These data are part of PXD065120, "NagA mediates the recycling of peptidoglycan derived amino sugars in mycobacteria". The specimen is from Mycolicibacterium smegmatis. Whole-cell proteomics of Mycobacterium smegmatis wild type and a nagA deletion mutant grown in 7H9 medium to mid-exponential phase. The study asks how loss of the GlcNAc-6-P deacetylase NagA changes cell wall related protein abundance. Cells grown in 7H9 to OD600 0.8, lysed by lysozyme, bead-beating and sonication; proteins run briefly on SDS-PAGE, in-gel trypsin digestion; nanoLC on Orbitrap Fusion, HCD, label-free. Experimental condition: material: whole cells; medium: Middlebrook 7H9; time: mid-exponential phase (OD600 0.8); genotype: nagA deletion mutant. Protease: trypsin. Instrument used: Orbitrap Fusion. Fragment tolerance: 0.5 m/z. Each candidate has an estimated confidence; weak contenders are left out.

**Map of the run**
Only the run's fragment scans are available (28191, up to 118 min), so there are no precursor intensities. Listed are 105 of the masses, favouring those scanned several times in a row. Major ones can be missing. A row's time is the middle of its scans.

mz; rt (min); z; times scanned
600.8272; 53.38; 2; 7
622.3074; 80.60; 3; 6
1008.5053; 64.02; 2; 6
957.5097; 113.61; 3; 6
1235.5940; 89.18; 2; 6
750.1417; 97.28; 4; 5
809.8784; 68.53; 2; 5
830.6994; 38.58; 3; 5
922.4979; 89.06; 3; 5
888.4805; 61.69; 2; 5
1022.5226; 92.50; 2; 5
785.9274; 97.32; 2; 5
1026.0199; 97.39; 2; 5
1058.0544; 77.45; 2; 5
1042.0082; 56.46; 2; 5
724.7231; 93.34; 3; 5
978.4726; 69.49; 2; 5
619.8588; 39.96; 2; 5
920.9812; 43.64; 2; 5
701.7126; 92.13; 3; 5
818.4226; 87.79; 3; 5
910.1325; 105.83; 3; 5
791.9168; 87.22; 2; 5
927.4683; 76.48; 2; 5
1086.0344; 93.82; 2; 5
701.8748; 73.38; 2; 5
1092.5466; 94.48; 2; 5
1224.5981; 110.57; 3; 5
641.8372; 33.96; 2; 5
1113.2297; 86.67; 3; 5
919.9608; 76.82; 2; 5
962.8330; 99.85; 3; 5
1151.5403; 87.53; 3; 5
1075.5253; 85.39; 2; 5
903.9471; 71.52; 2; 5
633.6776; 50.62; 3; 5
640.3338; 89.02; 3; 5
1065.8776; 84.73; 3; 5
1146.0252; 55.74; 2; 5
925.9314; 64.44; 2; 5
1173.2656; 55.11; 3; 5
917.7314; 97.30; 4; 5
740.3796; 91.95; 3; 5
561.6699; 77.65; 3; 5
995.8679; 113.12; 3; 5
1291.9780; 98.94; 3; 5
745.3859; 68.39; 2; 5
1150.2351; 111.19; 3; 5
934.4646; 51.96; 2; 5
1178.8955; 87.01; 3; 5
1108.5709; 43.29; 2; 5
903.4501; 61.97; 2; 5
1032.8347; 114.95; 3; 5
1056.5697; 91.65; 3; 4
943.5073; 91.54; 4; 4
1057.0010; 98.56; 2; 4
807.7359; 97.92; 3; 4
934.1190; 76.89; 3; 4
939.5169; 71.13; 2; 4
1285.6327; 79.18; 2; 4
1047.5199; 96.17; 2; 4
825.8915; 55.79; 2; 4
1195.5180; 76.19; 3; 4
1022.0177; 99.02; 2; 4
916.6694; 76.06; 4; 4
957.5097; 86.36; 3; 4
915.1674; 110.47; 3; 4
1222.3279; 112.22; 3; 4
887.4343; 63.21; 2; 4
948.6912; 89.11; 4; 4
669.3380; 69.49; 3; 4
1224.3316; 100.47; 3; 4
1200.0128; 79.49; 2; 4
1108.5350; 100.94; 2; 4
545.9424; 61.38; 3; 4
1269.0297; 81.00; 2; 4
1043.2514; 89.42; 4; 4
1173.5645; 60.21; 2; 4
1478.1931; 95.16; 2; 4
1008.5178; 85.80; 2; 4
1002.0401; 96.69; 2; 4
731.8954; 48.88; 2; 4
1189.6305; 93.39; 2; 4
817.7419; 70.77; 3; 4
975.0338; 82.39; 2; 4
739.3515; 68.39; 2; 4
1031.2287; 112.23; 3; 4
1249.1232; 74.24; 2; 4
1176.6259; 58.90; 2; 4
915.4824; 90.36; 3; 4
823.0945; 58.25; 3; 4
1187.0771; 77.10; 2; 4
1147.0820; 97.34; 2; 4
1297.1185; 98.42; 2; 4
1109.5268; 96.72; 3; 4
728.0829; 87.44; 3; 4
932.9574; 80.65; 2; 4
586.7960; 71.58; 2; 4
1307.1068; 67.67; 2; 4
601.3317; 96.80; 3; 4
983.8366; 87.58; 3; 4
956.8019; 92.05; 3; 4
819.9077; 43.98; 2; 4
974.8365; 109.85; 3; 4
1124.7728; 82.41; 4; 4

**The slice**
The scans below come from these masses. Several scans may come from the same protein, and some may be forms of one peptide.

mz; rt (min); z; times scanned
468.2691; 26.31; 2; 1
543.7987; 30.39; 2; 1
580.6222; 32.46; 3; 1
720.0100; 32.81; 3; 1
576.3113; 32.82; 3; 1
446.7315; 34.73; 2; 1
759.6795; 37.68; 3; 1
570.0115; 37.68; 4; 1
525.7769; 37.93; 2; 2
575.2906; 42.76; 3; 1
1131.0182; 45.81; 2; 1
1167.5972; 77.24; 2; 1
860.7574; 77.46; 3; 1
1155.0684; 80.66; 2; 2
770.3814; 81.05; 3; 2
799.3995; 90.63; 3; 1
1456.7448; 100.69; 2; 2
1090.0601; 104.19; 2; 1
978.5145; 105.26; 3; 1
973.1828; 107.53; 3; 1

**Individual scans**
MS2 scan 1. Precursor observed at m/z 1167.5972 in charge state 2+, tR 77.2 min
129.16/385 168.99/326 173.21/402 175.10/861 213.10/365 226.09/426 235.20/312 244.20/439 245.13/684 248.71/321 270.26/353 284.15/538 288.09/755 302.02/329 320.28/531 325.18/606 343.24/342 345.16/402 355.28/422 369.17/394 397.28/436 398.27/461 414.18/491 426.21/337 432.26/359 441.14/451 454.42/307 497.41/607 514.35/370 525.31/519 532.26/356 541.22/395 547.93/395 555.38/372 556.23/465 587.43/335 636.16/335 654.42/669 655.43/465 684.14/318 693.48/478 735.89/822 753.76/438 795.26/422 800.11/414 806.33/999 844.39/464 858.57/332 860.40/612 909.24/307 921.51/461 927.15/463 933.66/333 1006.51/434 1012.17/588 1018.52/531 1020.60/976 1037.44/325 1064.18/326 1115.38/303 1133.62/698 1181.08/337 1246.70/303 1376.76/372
Labelled peaks: y7 = 806.33; y9 = 1020.60; y1 = 175.10; y10 = 1133.62; y4 = 497.41; b3 = 320.28; y8 = 921.51; b5-H2O = 514.35; b5 = 532.26; y3 = 426.21; y11 = 1246.70
Best match: AM(ox)TLVDAGVDVLIVDTAHAHNR [99%]
From: Inosine-5'-monophosphate dehydrogenase (guaB, I7G4D6)

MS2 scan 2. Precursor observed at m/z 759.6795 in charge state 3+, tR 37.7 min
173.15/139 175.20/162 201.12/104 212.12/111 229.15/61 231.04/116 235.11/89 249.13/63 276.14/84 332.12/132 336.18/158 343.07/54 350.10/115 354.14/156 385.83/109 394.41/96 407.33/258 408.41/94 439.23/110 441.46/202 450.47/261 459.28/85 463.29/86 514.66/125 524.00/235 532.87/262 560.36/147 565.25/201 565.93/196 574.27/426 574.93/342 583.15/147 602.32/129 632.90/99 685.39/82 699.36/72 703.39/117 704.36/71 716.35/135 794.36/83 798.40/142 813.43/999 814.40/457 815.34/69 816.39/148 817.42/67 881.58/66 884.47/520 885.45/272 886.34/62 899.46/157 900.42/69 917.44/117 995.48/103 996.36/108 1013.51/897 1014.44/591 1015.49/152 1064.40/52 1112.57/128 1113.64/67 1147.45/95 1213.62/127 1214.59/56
Labelled peaks: y6 = 813.43; y8 = 1013.51; y8 13C = 1014.44; y7 = 884.47; y6 13C = 814.40; b10-H2O++ = 574.27; y7 13C = 885.45; b9++ = 532.87; y6++ = 407.33; b9-H2O++ = 524.00; y1 = 175.20; b3-H2O = 336.18; b8-H2O = 899.46; b3 = 354.14; b7 = 816.39; b10++ = 583.15; b7-H2O = 798.40; y5 = 716.35; y4 = 602.32; y9 = 1112.57; y10 = 1213.62; b8 = 917.44; b6 = 703.39; y3 = 439.23; y8-H2O = 995.48; b11++ = 632.90; b8++ = 459.28; y2 = 276.14; b6-H2O = 685.39; y5-NH3 = 699.36; b8-H2O 13C = 900.42; b7 13C = 817.42; y9 13C = 1113.64; y10 13C = 1214.59; b9 = 1064.40
Best match: ESHPHDITM(ox)TVEAPNYYTR [99%]
From: Inosine-5'-monophosphate dehydrogenase (guaB, I7G4D6)

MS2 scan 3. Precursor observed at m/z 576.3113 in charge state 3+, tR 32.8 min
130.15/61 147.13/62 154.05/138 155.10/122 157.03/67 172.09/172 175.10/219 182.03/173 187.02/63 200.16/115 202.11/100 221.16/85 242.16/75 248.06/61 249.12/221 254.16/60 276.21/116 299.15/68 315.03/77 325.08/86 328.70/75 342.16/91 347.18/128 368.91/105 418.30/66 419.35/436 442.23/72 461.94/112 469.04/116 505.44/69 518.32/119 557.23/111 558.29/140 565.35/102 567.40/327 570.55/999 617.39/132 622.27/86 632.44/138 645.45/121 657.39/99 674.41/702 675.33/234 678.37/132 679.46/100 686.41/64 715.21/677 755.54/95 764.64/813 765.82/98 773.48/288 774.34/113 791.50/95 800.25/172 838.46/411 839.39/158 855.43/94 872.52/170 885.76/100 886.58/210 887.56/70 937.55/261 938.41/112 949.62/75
Labelled peaks: prec-H2O+++ = 570.55; y15++ = 764.64; y7 = 674.41; y14++ = 715.21; b8-H2O++ = 419.35; y8 = 773.48; y7 13C = 675.33; y1 = 175.10; y16++ = 800.25; a2 = 172.09; y9 = 872.52; b13-H2O++ = 632.44; y6 = 617.39; y3 = 347.18; b10-H2O++ = 518.32; y2 = 276.21; b2 = 200.16; y8 13C = 774.34; y7-NH3 = 657.39; b8 = 855.43; b3 = 299.15; y13++ = 686.41
Best match: QAVGERVDVVGGNVATR [99%]
From: Inosine-5'-monophosphate dehydrogenase (guaB, I7G4D6)

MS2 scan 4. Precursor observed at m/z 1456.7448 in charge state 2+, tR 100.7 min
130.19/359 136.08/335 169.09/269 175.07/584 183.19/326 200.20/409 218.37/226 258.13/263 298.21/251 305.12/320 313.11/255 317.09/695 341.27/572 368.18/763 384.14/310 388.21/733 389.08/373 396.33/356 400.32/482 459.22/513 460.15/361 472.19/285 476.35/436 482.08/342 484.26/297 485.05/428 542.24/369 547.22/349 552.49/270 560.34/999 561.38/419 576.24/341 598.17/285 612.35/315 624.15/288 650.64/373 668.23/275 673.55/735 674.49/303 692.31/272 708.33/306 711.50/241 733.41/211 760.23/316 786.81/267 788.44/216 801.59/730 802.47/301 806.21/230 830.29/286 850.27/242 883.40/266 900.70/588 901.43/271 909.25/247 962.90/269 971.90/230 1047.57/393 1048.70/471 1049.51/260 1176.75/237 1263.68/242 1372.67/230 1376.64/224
Labelled peaks: y6 = 560.34; y7 = 673.55; y4 = 388.21; y8 = 801.59; y3 = 317.09; y9 = 900.70; y5 = 459.22; y6 13C = 561.38; y10 = 1047.57; imm. Y = 136.08; y7 13C = 674.49; y8 13C = 802.47; b7 = 668.23; y9-NH3 = 883.40; b10-H2O = 909.25; y26-H2O++ = 1376.64
Best match: AAM(ox)GYTGSATIEQLQQAQFVQITAAGLK [90%]
From: Inosine-5'-monophosphate dehydrogenase (guaB, I7G4D6)

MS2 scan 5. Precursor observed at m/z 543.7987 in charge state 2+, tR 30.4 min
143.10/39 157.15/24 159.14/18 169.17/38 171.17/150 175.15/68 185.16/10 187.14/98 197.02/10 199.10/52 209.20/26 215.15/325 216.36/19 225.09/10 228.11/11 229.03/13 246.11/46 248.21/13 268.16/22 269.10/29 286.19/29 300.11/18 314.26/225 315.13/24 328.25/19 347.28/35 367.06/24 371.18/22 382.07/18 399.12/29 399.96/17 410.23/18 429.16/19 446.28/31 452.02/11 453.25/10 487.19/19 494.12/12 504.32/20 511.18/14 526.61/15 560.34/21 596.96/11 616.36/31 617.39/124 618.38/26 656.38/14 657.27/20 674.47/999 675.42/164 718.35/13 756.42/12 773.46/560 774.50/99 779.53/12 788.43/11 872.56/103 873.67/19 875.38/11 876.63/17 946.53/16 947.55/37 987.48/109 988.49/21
Compared with scan 3, this peptide measures about 640.33 Da lighter. Shared peaks include scan 3's y1, y3, y6, y7, y8 and y9. Moved by the same mass: scan 3's b8 to 215.15 (b2 here).
Labelled peaks: y7 = 674.47; y8 = 773.46; b2 = 215.15; b3 = 314.26; y7 13C = 675.42; y6 = 617.39; y10 = 987.48; y9 = 872.56; y8 13C = 774.50; a2 = 187.14; y1 = 175.15; y3 = 347.28; y4 = 446.28; a3 = 286.19; y6 13C = 618.38; y1-H2O = 157.15; y5 = 560.34; y10 13C = 988.49; y9 13C = 873.67
Best match: VDVVGGNVATR [98%]
From: Inosine-5'-monophosphate dehydrogenase (guaB, I7G4D6)

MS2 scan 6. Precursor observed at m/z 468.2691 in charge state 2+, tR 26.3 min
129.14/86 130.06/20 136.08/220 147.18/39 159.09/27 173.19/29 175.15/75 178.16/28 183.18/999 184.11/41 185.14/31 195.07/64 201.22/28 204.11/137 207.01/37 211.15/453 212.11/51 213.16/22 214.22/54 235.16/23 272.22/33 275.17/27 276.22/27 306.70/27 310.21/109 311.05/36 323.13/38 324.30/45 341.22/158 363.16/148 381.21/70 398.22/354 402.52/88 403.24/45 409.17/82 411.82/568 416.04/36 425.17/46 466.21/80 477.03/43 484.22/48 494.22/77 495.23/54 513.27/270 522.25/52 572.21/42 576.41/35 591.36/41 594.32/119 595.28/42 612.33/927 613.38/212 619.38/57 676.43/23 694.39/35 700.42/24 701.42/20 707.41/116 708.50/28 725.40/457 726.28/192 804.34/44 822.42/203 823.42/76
Labelled peaks: a2 = 183.18; y6 = 612.33; y8++ = 411.82; y7 = 725.40; b2 = 211.15; y4 = 398.22; y5 = 513.27; y6 13C = 613.38; y8 = 822.42; y7 13C = 726.28; y3 = 341.22; y7++ = 363.16; y2 = 204.11; y6-H2O = 594.32; y7-H2O = 707.41; y1-H2O = 129.14; y8 13C = 823.42; y4-NH3 = 381.21; b3 = 324.30; y8-H2O = 804.34; y1 = 147.18; y7-H2O 13C = 708.50; y6++ = 306.70
Best match: LPIVDGHGK [99%]
From: Inosine-5'-monophosphate dehydrogenase (guaB, I7G4D6)

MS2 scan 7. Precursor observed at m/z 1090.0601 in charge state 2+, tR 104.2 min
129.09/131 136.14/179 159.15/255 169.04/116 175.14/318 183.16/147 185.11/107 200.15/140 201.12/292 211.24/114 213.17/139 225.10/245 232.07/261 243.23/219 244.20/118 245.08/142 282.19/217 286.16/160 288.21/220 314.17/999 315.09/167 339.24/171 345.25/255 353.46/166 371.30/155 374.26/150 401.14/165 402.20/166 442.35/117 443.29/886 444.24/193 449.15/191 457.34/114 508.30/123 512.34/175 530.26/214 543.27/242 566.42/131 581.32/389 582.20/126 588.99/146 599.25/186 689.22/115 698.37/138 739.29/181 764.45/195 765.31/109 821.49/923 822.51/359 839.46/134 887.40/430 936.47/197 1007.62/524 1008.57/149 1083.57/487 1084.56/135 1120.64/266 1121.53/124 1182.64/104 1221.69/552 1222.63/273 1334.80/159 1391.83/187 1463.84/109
Labelled peaks: b3 = 314.17; b4 = 443.29; y11 = 1083.57; y9 = 887.40; y3 = 345.25; b2-H2O = 225.10; b2 = 243.23; b5 = 530.26; b4 13C = 444.24; b6-H2O = 599.25; b5-H2O = 512.34; a3 = 286.16; b7-H2O = 698.37; y11 13C = 1084.56; y1-H2O = 129.09; y4-H2O = 442.35; y7 = 689.22; y15 = 1463.84; y12 = 1182.64
Best match: (ac)-SIAESSVPIAVPVPTGGDDPTK [90%]
From: Inosine-5'-monophosphate dehydrogenase (guaB, I7G4D6)

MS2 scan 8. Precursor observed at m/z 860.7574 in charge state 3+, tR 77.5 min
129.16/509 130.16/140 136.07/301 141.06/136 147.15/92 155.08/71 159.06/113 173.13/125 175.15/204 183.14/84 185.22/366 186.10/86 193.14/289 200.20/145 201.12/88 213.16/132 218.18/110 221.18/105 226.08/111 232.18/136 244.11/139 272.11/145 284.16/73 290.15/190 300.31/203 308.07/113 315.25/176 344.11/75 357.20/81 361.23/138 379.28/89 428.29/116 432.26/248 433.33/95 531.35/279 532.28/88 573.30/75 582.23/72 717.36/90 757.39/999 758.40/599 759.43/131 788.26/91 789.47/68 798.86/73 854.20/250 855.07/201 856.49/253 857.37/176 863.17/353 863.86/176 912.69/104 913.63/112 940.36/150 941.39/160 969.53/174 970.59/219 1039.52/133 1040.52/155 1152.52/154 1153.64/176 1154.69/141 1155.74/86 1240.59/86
Labelled peaks: y7 = 757.39; y7 13C = 758.40; b14++ = 863.17; imm. Y = 136.07; y5 = 531.35; y8 = 856.49; y1 = 175.15; y8 13C = 857.37; y9 = 969.53; b9 = 1152.52; b7 = 940.36; b2 = 272.11; a2 = 244.11; y3 = 361.23; y2 = 232.18; b8 = 1039.52; b3++ = 218.18; b15++ = 912.69; y7++ = 379.28; y5 13C = 532.28; y3-NH3 = 344.11; b4 = 582.23
Best match: DRYFQDDVLSEDKLVPEGIEGR [99%]
From: Inosine-5'-monophosphate dehydrogenase (guaB, I7G4D6)

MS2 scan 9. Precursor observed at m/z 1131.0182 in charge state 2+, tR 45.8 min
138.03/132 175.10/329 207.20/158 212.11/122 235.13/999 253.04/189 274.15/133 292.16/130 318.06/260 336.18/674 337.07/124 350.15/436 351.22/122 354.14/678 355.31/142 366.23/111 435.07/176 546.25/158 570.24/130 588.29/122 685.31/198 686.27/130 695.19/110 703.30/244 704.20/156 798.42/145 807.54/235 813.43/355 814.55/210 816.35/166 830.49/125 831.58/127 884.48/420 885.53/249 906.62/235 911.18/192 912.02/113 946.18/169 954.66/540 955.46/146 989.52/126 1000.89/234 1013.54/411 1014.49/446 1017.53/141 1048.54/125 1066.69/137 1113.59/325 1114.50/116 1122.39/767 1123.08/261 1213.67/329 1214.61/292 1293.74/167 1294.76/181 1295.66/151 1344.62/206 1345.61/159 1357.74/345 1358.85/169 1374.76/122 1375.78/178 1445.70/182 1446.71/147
Against scan 2, the neutral mass is about 15.99 Da lighter. Recurring here: scan 2's b3, b6, b7, y1, y6, y7, y8 and y10. Shifted by that mass: scan 2's b9 to 1048.54.
Labelled peaks: prec-H2O++ = 1122.39; b3 = 354.14; b3-H2O = 336.18; y16++ = 954.66; y7 = 884.48; y8 = 1013.54; y6 = 813.43; y1 = 175.10; y10 = 1213.67; y10 13C = 1214.61; y7 13C = 885.53; b6 = 703.30; y6 13C = 814.55; y11 = 1344.62; b6-H2O = 685.31; y12 = 1445.70; b7 = 816.35; y11 13C = 1345.61; y12 13C = 1446.71; b7-H2O = 798.42; b3 13C = 355.31; y18++ = 1066.69; b5-H2O = 570.24; b9 = 1048.54; b15++ = 830.49; b5 = 588.29
Best match: ESHPHDITMTVEAPNYYTR [99%]
From: Inosine-5'-monophosphate dehydrogenase (guaB, I7G4D6)

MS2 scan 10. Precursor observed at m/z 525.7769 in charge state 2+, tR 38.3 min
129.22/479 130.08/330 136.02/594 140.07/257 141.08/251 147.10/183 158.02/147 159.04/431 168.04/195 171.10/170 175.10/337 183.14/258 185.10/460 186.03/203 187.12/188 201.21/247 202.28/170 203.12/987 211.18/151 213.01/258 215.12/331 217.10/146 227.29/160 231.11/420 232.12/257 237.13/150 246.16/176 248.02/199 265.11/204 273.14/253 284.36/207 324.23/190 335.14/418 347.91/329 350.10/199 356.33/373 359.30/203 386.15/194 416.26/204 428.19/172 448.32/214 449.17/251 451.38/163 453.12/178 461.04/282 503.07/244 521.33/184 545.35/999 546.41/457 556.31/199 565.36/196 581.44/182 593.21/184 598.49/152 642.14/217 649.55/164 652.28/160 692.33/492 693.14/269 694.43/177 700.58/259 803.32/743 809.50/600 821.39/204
Labelled peaks: y5 = 545.35; a2 = 203.12; b7 = 803.32; y6 = 692.33; y5 13C = 546.41; b2 = 231.11; y3 = 335.14; y6 13C = 693.14; b2-H2O = 213.01; y5++ = 273.14; y4 = 448.32; y2 = 248.02; y1 = 147.10
Best match: TEQFPLSTK [99%]
From: Inosine-5'-monophosphate dehydrogenase (guaB, I7G4D6)

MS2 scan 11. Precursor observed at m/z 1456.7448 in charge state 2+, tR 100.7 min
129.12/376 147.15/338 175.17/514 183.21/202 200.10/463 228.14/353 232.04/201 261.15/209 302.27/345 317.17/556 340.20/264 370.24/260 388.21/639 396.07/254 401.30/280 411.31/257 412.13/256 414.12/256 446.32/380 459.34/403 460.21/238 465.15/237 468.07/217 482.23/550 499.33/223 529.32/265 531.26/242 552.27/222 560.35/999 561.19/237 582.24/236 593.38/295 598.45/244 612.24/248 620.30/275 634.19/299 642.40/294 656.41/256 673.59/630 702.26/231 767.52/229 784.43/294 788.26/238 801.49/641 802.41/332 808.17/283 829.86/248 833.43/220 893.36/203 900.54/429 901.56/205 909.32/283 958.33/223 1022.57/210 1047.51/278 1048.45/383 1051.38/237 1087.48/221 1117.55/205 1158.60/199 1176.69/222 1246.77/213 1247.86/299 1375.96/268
Same precursor as scan 4 and at about the same time. The peaks in common include scan 4's y3, y4, y5, y6, y7, y8, y9 and y10.
Labelled peaks: y6 = 560.35; y8 = 801.49; y4 = 388.21; y7 = 673.59; y3 = 317.17; a5 = 482.23; y9 = 900.54; y5 = 459.34; y1-H2O = 129.12; y1 = 147.15; y8 13C = 802.41; b6-H2O = 593.38; y8-NH3 = 784.43; b10-H2O = 909.32; y10 = 1047.51; y4-H2O = 370.24; y7-NH3 = 656.41; y6 13C = 561.19; y12 = 1246.77; b11-H2O = 1022.57; y9 13C = 901.56; y11-NH3 = 1158.60
Best match: AAM(ox)GYTGSATIEQLQQAQFVQITAAGLK [90%]
From: Inosine-5'-monophosphate dehydrogenase (guaB, I7G4D6)

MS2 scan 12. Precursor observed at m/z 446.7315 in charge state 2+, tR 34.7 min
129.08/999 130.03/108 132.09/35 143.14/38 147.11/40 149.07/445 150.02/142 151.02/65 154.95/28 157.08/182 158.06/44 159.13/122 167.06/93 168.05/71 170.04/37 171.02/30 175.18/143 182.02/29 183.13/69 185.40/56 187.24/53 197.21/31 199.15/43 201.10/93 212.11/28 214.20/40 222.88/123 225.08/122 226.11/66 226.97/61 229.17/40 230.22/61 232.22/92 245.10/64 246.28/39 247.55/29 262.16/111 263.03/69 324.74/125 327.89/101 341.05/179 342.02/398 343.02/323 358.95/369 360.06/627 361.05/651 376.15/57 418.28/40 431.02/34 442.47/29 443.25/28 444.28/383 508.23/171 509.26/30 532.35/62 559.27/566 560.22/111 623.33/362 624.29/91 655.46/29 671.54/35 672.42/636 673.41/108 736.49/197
Labelled peaks: a2 = 129.08; y3 = 361.05; y5 = 623.33; y6 = 736.49; b2 = 157.08; y4 = 508.23; y1 = 175.18; y2 = 262.16; y5 13C = 624.29; y2-NH3 = 245.10; b5 = 532.35; y7++ = 418.28; y4 13C = 509.26
Best match: GVLDM(ox)VSR [99%]
From: Inosine-5'-monophosphate dehydrogenase (guaB, I7G4D6)

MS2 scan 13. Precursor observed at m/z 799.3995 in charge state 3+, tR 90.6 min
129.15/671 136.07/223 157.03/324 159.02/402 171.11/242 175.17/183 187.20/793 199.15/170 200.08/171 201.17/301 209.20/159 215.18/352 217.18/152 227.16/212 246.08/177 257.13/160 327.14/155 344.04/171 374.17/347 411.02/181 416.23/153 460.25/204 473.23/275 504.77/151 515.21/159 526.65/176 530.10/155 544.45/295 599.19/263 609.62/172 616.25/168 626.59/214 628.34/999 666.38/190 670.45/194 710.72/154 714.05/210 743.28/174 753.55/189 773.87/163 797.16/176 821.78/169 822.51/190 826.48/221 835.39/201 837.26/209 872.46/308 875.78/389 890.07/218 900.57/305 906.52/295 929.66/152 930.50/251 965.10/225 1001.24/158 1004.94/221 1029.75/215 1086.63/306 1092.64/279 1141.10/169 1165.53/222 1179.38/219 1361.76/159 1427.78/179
Labelled peaks: b4++ = 187.20; y3 = 374.17; y1-H2O = 157.03; y8 = 906.52; y4 = 473.23; imm. Y = 136.07; y16++ = 826.48; y7 = 835.39; y1 = 175.17; y2 = 246.08; b13++ = 609.62; b15 = 1361.76
Best match: ASLTTLASAWGGTGSEAYQAVQAR [90%]
From: ESAT-6-like protein EsxA (esxA, A0QNJ6)

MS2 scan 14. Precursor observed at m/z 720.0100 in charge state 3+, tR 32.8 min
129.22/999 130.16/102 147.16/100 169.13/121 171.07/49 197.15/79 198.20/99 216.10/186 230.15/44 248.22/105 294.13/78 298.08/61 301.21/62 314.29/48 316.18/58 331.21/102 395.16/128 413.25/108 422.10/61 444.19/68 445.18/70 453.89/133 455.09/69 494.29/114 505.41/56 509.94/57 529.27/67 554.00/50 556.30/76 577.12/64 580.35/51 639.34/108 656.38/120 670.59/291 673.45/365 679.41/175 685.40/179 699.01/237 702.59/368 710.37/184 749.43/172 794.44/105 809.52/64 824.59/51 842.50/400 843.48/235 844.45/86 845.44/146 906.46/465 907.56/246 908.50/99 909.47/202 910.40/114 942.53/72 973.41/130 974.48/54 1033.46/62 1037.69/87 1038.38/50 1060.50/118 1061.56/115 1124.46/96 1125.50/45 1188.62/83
Labelled peaks: y1-H2O = 129.22; y8 = 906.46; y8 13C = 907.56; b7 = 909.47; y6 = 710.37; y8++ = 453.89; y3 = 395.16; y4 = 494.29; b7 13C = 910.40; y2 = 248.22; b6 = 794.44; y1 = 147.16; y3++ = 198.20; b9 = 1124.46; y7 = 809.52; b9 13C = 1125.50; y2-H2O = 230.15
Best match: DM(ox)RFEVDQSKPVSEVM(ox)TK [99%]
From: Inosine-5'-monophosphate dehydrogenase (guaB, I7G4D6)

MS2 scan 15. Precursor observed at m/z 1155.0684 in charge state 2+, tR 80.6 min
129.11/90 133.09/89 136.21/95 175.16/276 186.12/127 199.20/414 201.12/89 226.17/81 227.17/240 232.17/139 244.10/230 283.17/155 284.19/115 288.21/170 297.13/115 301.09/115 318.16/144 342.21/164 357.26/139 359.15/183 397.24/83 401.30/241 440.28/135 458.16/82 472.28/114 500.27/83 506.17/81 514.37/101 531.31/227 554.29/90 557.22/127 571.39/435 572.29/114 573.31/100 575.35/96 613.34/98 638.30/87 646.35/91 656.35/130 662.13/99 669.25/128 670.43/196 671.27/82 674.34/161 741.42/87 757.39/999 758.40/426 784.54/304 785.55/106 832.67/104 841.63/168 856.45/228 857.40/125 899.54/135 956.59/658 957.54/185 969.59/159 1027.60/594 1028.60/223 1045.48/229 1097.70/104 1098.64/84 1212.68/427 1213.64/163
Compared with scan 8, the neutral mass is about 271.13 Da lighter. Recurring here: scan 8's y1, y2, y5, y7, y8 and y9. Moved by the same mass: that scan's b7 to 669.25 (b5 here).
Labelled peaks: y7 = 757.39; y11 = 1212.68; y7 13C = 758.40; y1 = 175.16; y8 = 856.45; y5 = 531.31; y11 13C = 1213.64; y9 = 969.59; a2 = 283.17; y2 = 232.17; b5 = 669.25; y8 13C = 857.40; y10 = 1097.70; b4 = 554.29; y10 13C = 1098.64
Best match: YFQDDVLSEDKLVPEGIEGR [99%]
From: Inosine-5'-monophosphate dehydrogenase (guaB, I7G4D6)

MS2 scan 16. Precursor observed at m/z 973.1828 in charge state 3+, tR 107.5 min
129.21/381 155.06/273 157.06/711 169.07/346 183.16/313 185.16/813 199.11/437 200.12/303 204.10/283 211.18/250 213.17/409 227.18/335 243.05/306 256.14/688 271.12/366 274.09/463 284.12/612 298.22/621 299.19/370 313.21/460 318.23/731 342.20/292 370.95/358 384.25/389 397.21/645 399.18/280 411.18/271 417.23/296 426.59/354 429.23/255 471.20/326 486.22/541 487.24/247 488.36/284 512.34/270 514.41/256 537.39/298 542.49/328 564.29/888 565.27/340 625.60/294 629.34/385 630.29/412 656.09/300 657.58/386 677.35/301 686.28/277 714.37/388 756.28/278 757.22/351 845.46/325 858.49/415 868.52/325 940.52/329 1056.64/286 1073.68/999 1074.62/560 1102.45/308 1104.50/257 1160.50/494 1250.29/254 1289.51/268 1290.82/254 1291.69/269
Labelled peaks: y10 = 1073.68; y5 = 564.29; b2 = 185.16; y3 = 318.23; a2 = 157.06; b3 = 256.14; y10 13C = 1074.62; y11 = 1160.50; b5 = 384.25; b9 = 714.37; y5 13C = 565.27; b11-H2O = 940.52; b10 = 845.46; y22++ or b13 = 1102.45; y6 = 677.35; b15-H2O++ = 656.09; y10++ = 537.39; y4 = 417.23; y10-NH3 = 1056.64; y2 = 204.10; y4-H2O = 399.18; b28-H2O++ = 1291.69
Best match: ALAAGASTAMLGSLLAGTAESPGELIFVNGK [99%]
From: Inosine-5'-monophosphate dehydrogenase (guaB, I7G4D6)

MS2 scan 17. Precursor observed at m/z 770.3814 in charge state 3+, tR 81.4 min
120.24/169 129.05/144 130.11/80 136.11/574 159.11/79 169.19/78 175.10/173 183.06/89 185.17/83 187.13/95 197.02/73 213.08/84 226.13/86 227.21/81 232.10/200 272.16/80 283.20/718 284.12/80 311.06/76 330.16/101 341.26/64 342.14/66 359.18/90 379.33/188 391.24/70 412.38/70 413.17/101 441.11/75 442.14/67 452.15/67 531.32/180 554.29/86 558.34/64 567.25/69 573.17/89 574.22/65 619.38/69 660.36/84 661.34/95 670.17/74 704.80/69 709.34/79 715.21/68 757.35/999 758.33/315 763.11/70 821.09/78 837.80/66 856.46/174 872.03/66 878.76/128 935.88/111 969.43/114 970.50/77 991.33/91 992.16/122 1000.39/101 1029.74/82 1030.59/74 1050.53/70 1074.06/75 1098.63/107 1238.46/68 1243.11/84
The same neutral mass as scan 15, in a different charge state. Recurring here: that scan's b4, y1, y2, y5, y7, y8 and y9.
Labelled peaks: y7 = 757.35; a2 = 283.20; imm. Y = 136.11; y7 13C = 758.33; y2 = 232.10; y7++ = 379.33; y5 = 531.32; y8 = 856.46; y1 = 175.10; y16++ = 878.76; y9 = 969.43; y17++ = 935.88; y18++ = 1000.39; b4 = 554.29; y6 = 660.36; y15++ = 821.09; y9 13C = 970.50; b2 = 311.06
Best match: YFQDDVLSEDKLVPEGIEGR [99%]
From: Inosine-5'-monophosphate dehydrogenase (guaB, I7G4D6)

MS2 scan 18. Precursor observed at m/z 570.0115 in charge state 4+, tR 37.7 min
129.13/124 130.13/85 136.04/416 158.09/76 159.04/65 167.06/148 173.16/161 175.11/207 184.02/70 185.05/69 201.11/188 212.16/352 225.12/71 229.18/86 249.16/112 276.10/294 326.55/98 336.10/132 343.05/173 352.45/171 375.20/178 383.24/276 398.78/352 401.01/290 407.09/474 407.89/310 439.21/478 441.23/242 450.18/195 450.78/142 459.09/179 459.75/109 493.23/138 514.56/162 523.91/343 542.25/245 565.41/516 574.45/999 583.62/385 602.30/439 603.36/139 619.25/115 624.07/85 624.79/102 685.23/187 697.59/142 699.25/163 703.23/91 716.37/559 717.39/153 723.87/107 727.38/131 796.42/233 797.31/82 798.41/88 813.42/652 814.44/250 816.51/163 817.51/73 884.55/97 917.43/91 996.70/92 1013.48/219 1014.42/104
Same neutral mass as scan 2, at another charge and at about the same time. Shared peaks include that scan's y1, y2, y3, y4, y5, y6, y7 and y8.
Labelled peaks: b10-H2O++ = 574.45; y6 = 813.42; y5 = 716.37; y3 = 439.21; y4 = 602.30; imm. Y = 136.04; b10++ = 583.62; b9-H2O++ = 523.91; y2 = 276.10; y6 13C = 814.44; y6-NH3 = 796.42; y8 = 1013.48; y1 = 175.11; b6-H2O = 685.23; b7 = 816.51; y5 13C = 717.39; b12++ = 697.59; y4 13C = 603.36; b3-H2O = 336.10; b13-H2O++ = 723.87; y8 13C = 1014.42; y7 = 884.55; b6 = 703.23; b8 = 917.43; b7-H2O = 798.41; y6-NH3 13C = 797.31; y1-NH3 = 158.09; b7 13C = 817.51
Best match: ESHPHDITM(ox)TVEAPNYYTR [99%]
From: Inosine-5'-monophosphate dehydrogenase (guaB, I7G4D6)

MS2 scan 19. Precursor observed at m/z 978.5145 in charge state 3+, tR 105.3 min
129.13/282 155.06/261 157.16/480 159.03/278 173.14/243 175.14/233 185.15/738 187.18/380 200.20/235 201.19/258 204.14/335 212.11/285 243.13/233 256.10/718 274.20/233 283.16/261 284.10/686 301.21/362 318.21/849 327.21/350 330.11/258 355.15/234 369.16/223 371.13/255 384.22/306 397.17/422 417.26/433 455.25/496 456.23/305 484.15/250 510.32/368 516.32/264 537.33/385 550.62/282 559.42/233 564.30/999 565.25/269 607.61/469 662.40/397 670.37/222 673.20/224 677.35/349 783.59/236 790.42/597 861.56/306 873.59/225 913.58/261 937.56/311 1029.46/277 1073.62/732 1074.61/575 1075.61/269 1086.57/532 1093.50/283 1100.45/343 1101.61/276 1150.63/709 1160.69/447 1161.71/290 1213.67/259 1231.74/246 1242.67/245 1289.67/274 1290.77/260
Relative to scan 16, this peptide measures about 16.00 Da heavier. Shared peaks include scan 16's y2, y3, y4, y5, y6, y10, y10++ and y11. Shifted by that mass: scan 16's b10 to 861.56.
Labelled peaks: y5 = 564.30; y3 = 318.21; b2 = 185.15; y10 = 1073.62; b3 = 256.10; y7 = 790.42; y10 13C = 1074.61; b6 = 455.25; a2 = 157.16; y11 = 1160.69; y4 = 417.26; y10++ = 537.33; b4 = 327.21; y6 = 677.35; y2 = 204.14; b10 = 861.56; b5 = 384.22; y11 13C = 1161.71; y1-H2O = 129.13; y12 = 1289.67; y5 13C = 565.25; b12++ = 516.32; y5++ = 283.16; y12 13C = 1290.77; b14-H2O = 1213.67; b14 = 1231.74; b15++ = 673.20
Best match: ALAAGASTAM(ox)LGSLLAGTAESPGELIFVNGK [99%]
From: Inosine-5'-monophosphate dehydrogenase (guaB, I7G4D6)

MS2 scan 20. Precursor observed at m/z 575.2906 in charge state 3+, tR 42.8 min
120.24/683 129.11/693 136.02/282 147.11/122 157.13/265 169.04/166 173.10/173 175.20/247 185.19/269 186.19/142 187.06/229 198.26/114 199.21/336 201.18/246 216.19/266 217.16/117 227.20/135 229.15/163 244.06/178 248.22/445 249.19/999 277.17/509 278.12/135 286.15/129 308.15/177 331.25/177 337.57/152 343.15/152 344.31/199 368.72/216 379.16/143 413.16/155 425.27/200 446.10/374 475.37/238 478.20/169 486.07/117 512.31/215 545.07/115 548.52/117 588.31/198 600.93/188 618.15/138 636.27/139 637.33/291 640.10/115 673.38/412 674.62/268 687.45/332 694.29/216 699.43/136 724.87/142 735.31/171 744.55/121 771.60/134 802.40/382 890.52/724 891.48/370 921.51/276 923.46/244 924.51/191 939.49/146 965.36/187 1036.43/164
Labelled peaks: a2 = 249.19; y8 = 890.52; y1-H2O = 129.11; imm. F = 120.24; b2 = 277.17; y2 = 248.22; b12++ = 673.38; y8++ = 446.10; y8 13C = 891.48; y6 = 694.29; y4 = 478.20; y3 = 379.16; y13++ = 724.87; y1 = 147.11
Best match: FEVDQSKPVSEVMTK [99%]
From: Inosine-5'-monophosphate dehydrogenase (guaB, I7G4D6)

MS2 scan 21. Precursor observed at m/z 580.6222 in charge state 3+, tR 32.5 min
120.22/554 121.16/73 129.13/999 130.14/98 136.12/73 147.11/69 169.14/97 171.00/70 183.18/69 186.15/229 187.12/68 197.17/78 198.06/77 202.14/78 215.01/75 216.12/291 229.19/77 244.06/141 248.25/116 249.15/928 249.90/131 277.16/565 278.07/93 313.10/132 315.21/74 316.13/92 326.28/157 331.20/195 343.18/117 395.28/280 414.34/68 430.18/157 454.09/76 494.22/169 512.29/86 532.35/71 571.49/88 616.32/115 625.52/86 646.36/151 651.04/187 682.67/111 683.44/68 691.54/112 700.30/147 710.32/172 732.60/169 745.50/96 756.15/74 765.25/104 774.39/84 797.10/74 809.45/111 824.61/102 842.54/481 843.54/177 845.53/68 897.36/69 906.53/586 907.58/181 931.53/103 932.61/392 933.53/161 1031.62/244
Compared with scan 20, the neutral mass is about 15.99 Da heavier. The peaks in common include that scan's b2, y1 and y2. Shifted by that mass, divided by the ion's charge: that scan's y3 to 395.28, y4 to 494.22, y6 to 710.32, y8 to 906.53, y13++ to 732.60.
Labelled peaks: y1-H2O = 129.13; a2 = 249.15; y8 = 906.53; b2 = 277.16; imm. F = 120.22; y3 = 395.28; y8 13C = 907.58; y6 = 710.32; y4 = 494.22; y13++ = 732.60; y2 = 248.25; y11-H2O++ = 616.32; y7 = 809.45; b8 = 931.53; y11++ = 625.52; y14++ = 797.10; y1 = 147.11
Best match: FEVDQSKPVSEVM(ox)TK [99%]
From: Inosine-5'-monophosphate dehydrogenase (guaB, I7G4D6)

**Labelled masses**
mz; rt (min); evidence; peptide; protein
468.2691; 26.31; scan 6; LPIVDGHGK; guaB
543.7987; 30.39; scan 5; VDVVGGNVATR; guaB
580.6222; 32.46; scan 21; FEVDQSKPVSEVM(ox)TK; guaB
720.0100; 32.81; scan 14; DM(ox)RFEVDQSKPVSEVM(ox)TK; guaB
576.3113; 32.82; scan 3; QAVGERVDVVGGNVATR; guaB
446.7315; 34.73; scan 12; GVLDM(ox)VSR; guaB
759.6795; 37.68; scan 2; ESHPHDITM(ox)TVEAPNYYTR; guaB
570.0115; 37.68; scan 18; ESHPHDITM(ox)TVEAPNYYTR; guaB
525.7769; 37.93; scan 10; TEQFPLSTK; guaB
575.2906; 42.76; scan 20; FEVDQSKPVSEVMTK; guaB
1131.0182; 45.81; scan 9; ESHPHDITMTVEAPNYYTR; guaB
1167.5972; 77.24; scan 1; AM(ox)TLVDAGVDVLIVDTAHAHNR; guaB
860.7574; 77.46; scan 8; DRYFQDDVLSEDKLVPEGIEGR; guaB
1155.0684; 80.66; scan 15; YFQDDVLSEDKLVPEGIEGR; guaB
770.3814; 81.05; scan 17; YFQDDVLSEDKLVPEGIEGR; guaB
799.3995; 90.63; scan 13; ASLTTLASAWGGTGSEAYQAVQAR; esxA
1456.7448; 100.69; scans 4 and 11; AAM(ox)GYTGSATIEQLQQAQFVQITAAGLK; guaB
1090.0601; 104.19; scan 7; (ac)-SIAESSVPIAVPVPTGGDDPTK; guaB
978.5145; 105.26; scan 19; ALAAGASTAM(ox)LGSLLAGTAESPGELIFVNGK; guaB
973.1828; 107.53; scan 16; ALAAGASTAMLGSLLAGTAESPGELIFVNGK; guaB

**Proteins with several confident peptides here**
- Scans 1, 2, 3, 4, 5, 6, 7, 8, 9, 10, 11, 12, 14, 15, 16, 17, 18, 19, 20 and 21: 14 peptides of Inosine-5'-monophosphate dehydrogenase (guaB, I7G4D6). These scans cover residues 53-74, 209-226, 253-261, 274-282, 304-333, 336-352, 421-451, 477-498 and 518-564 of its 564 residues.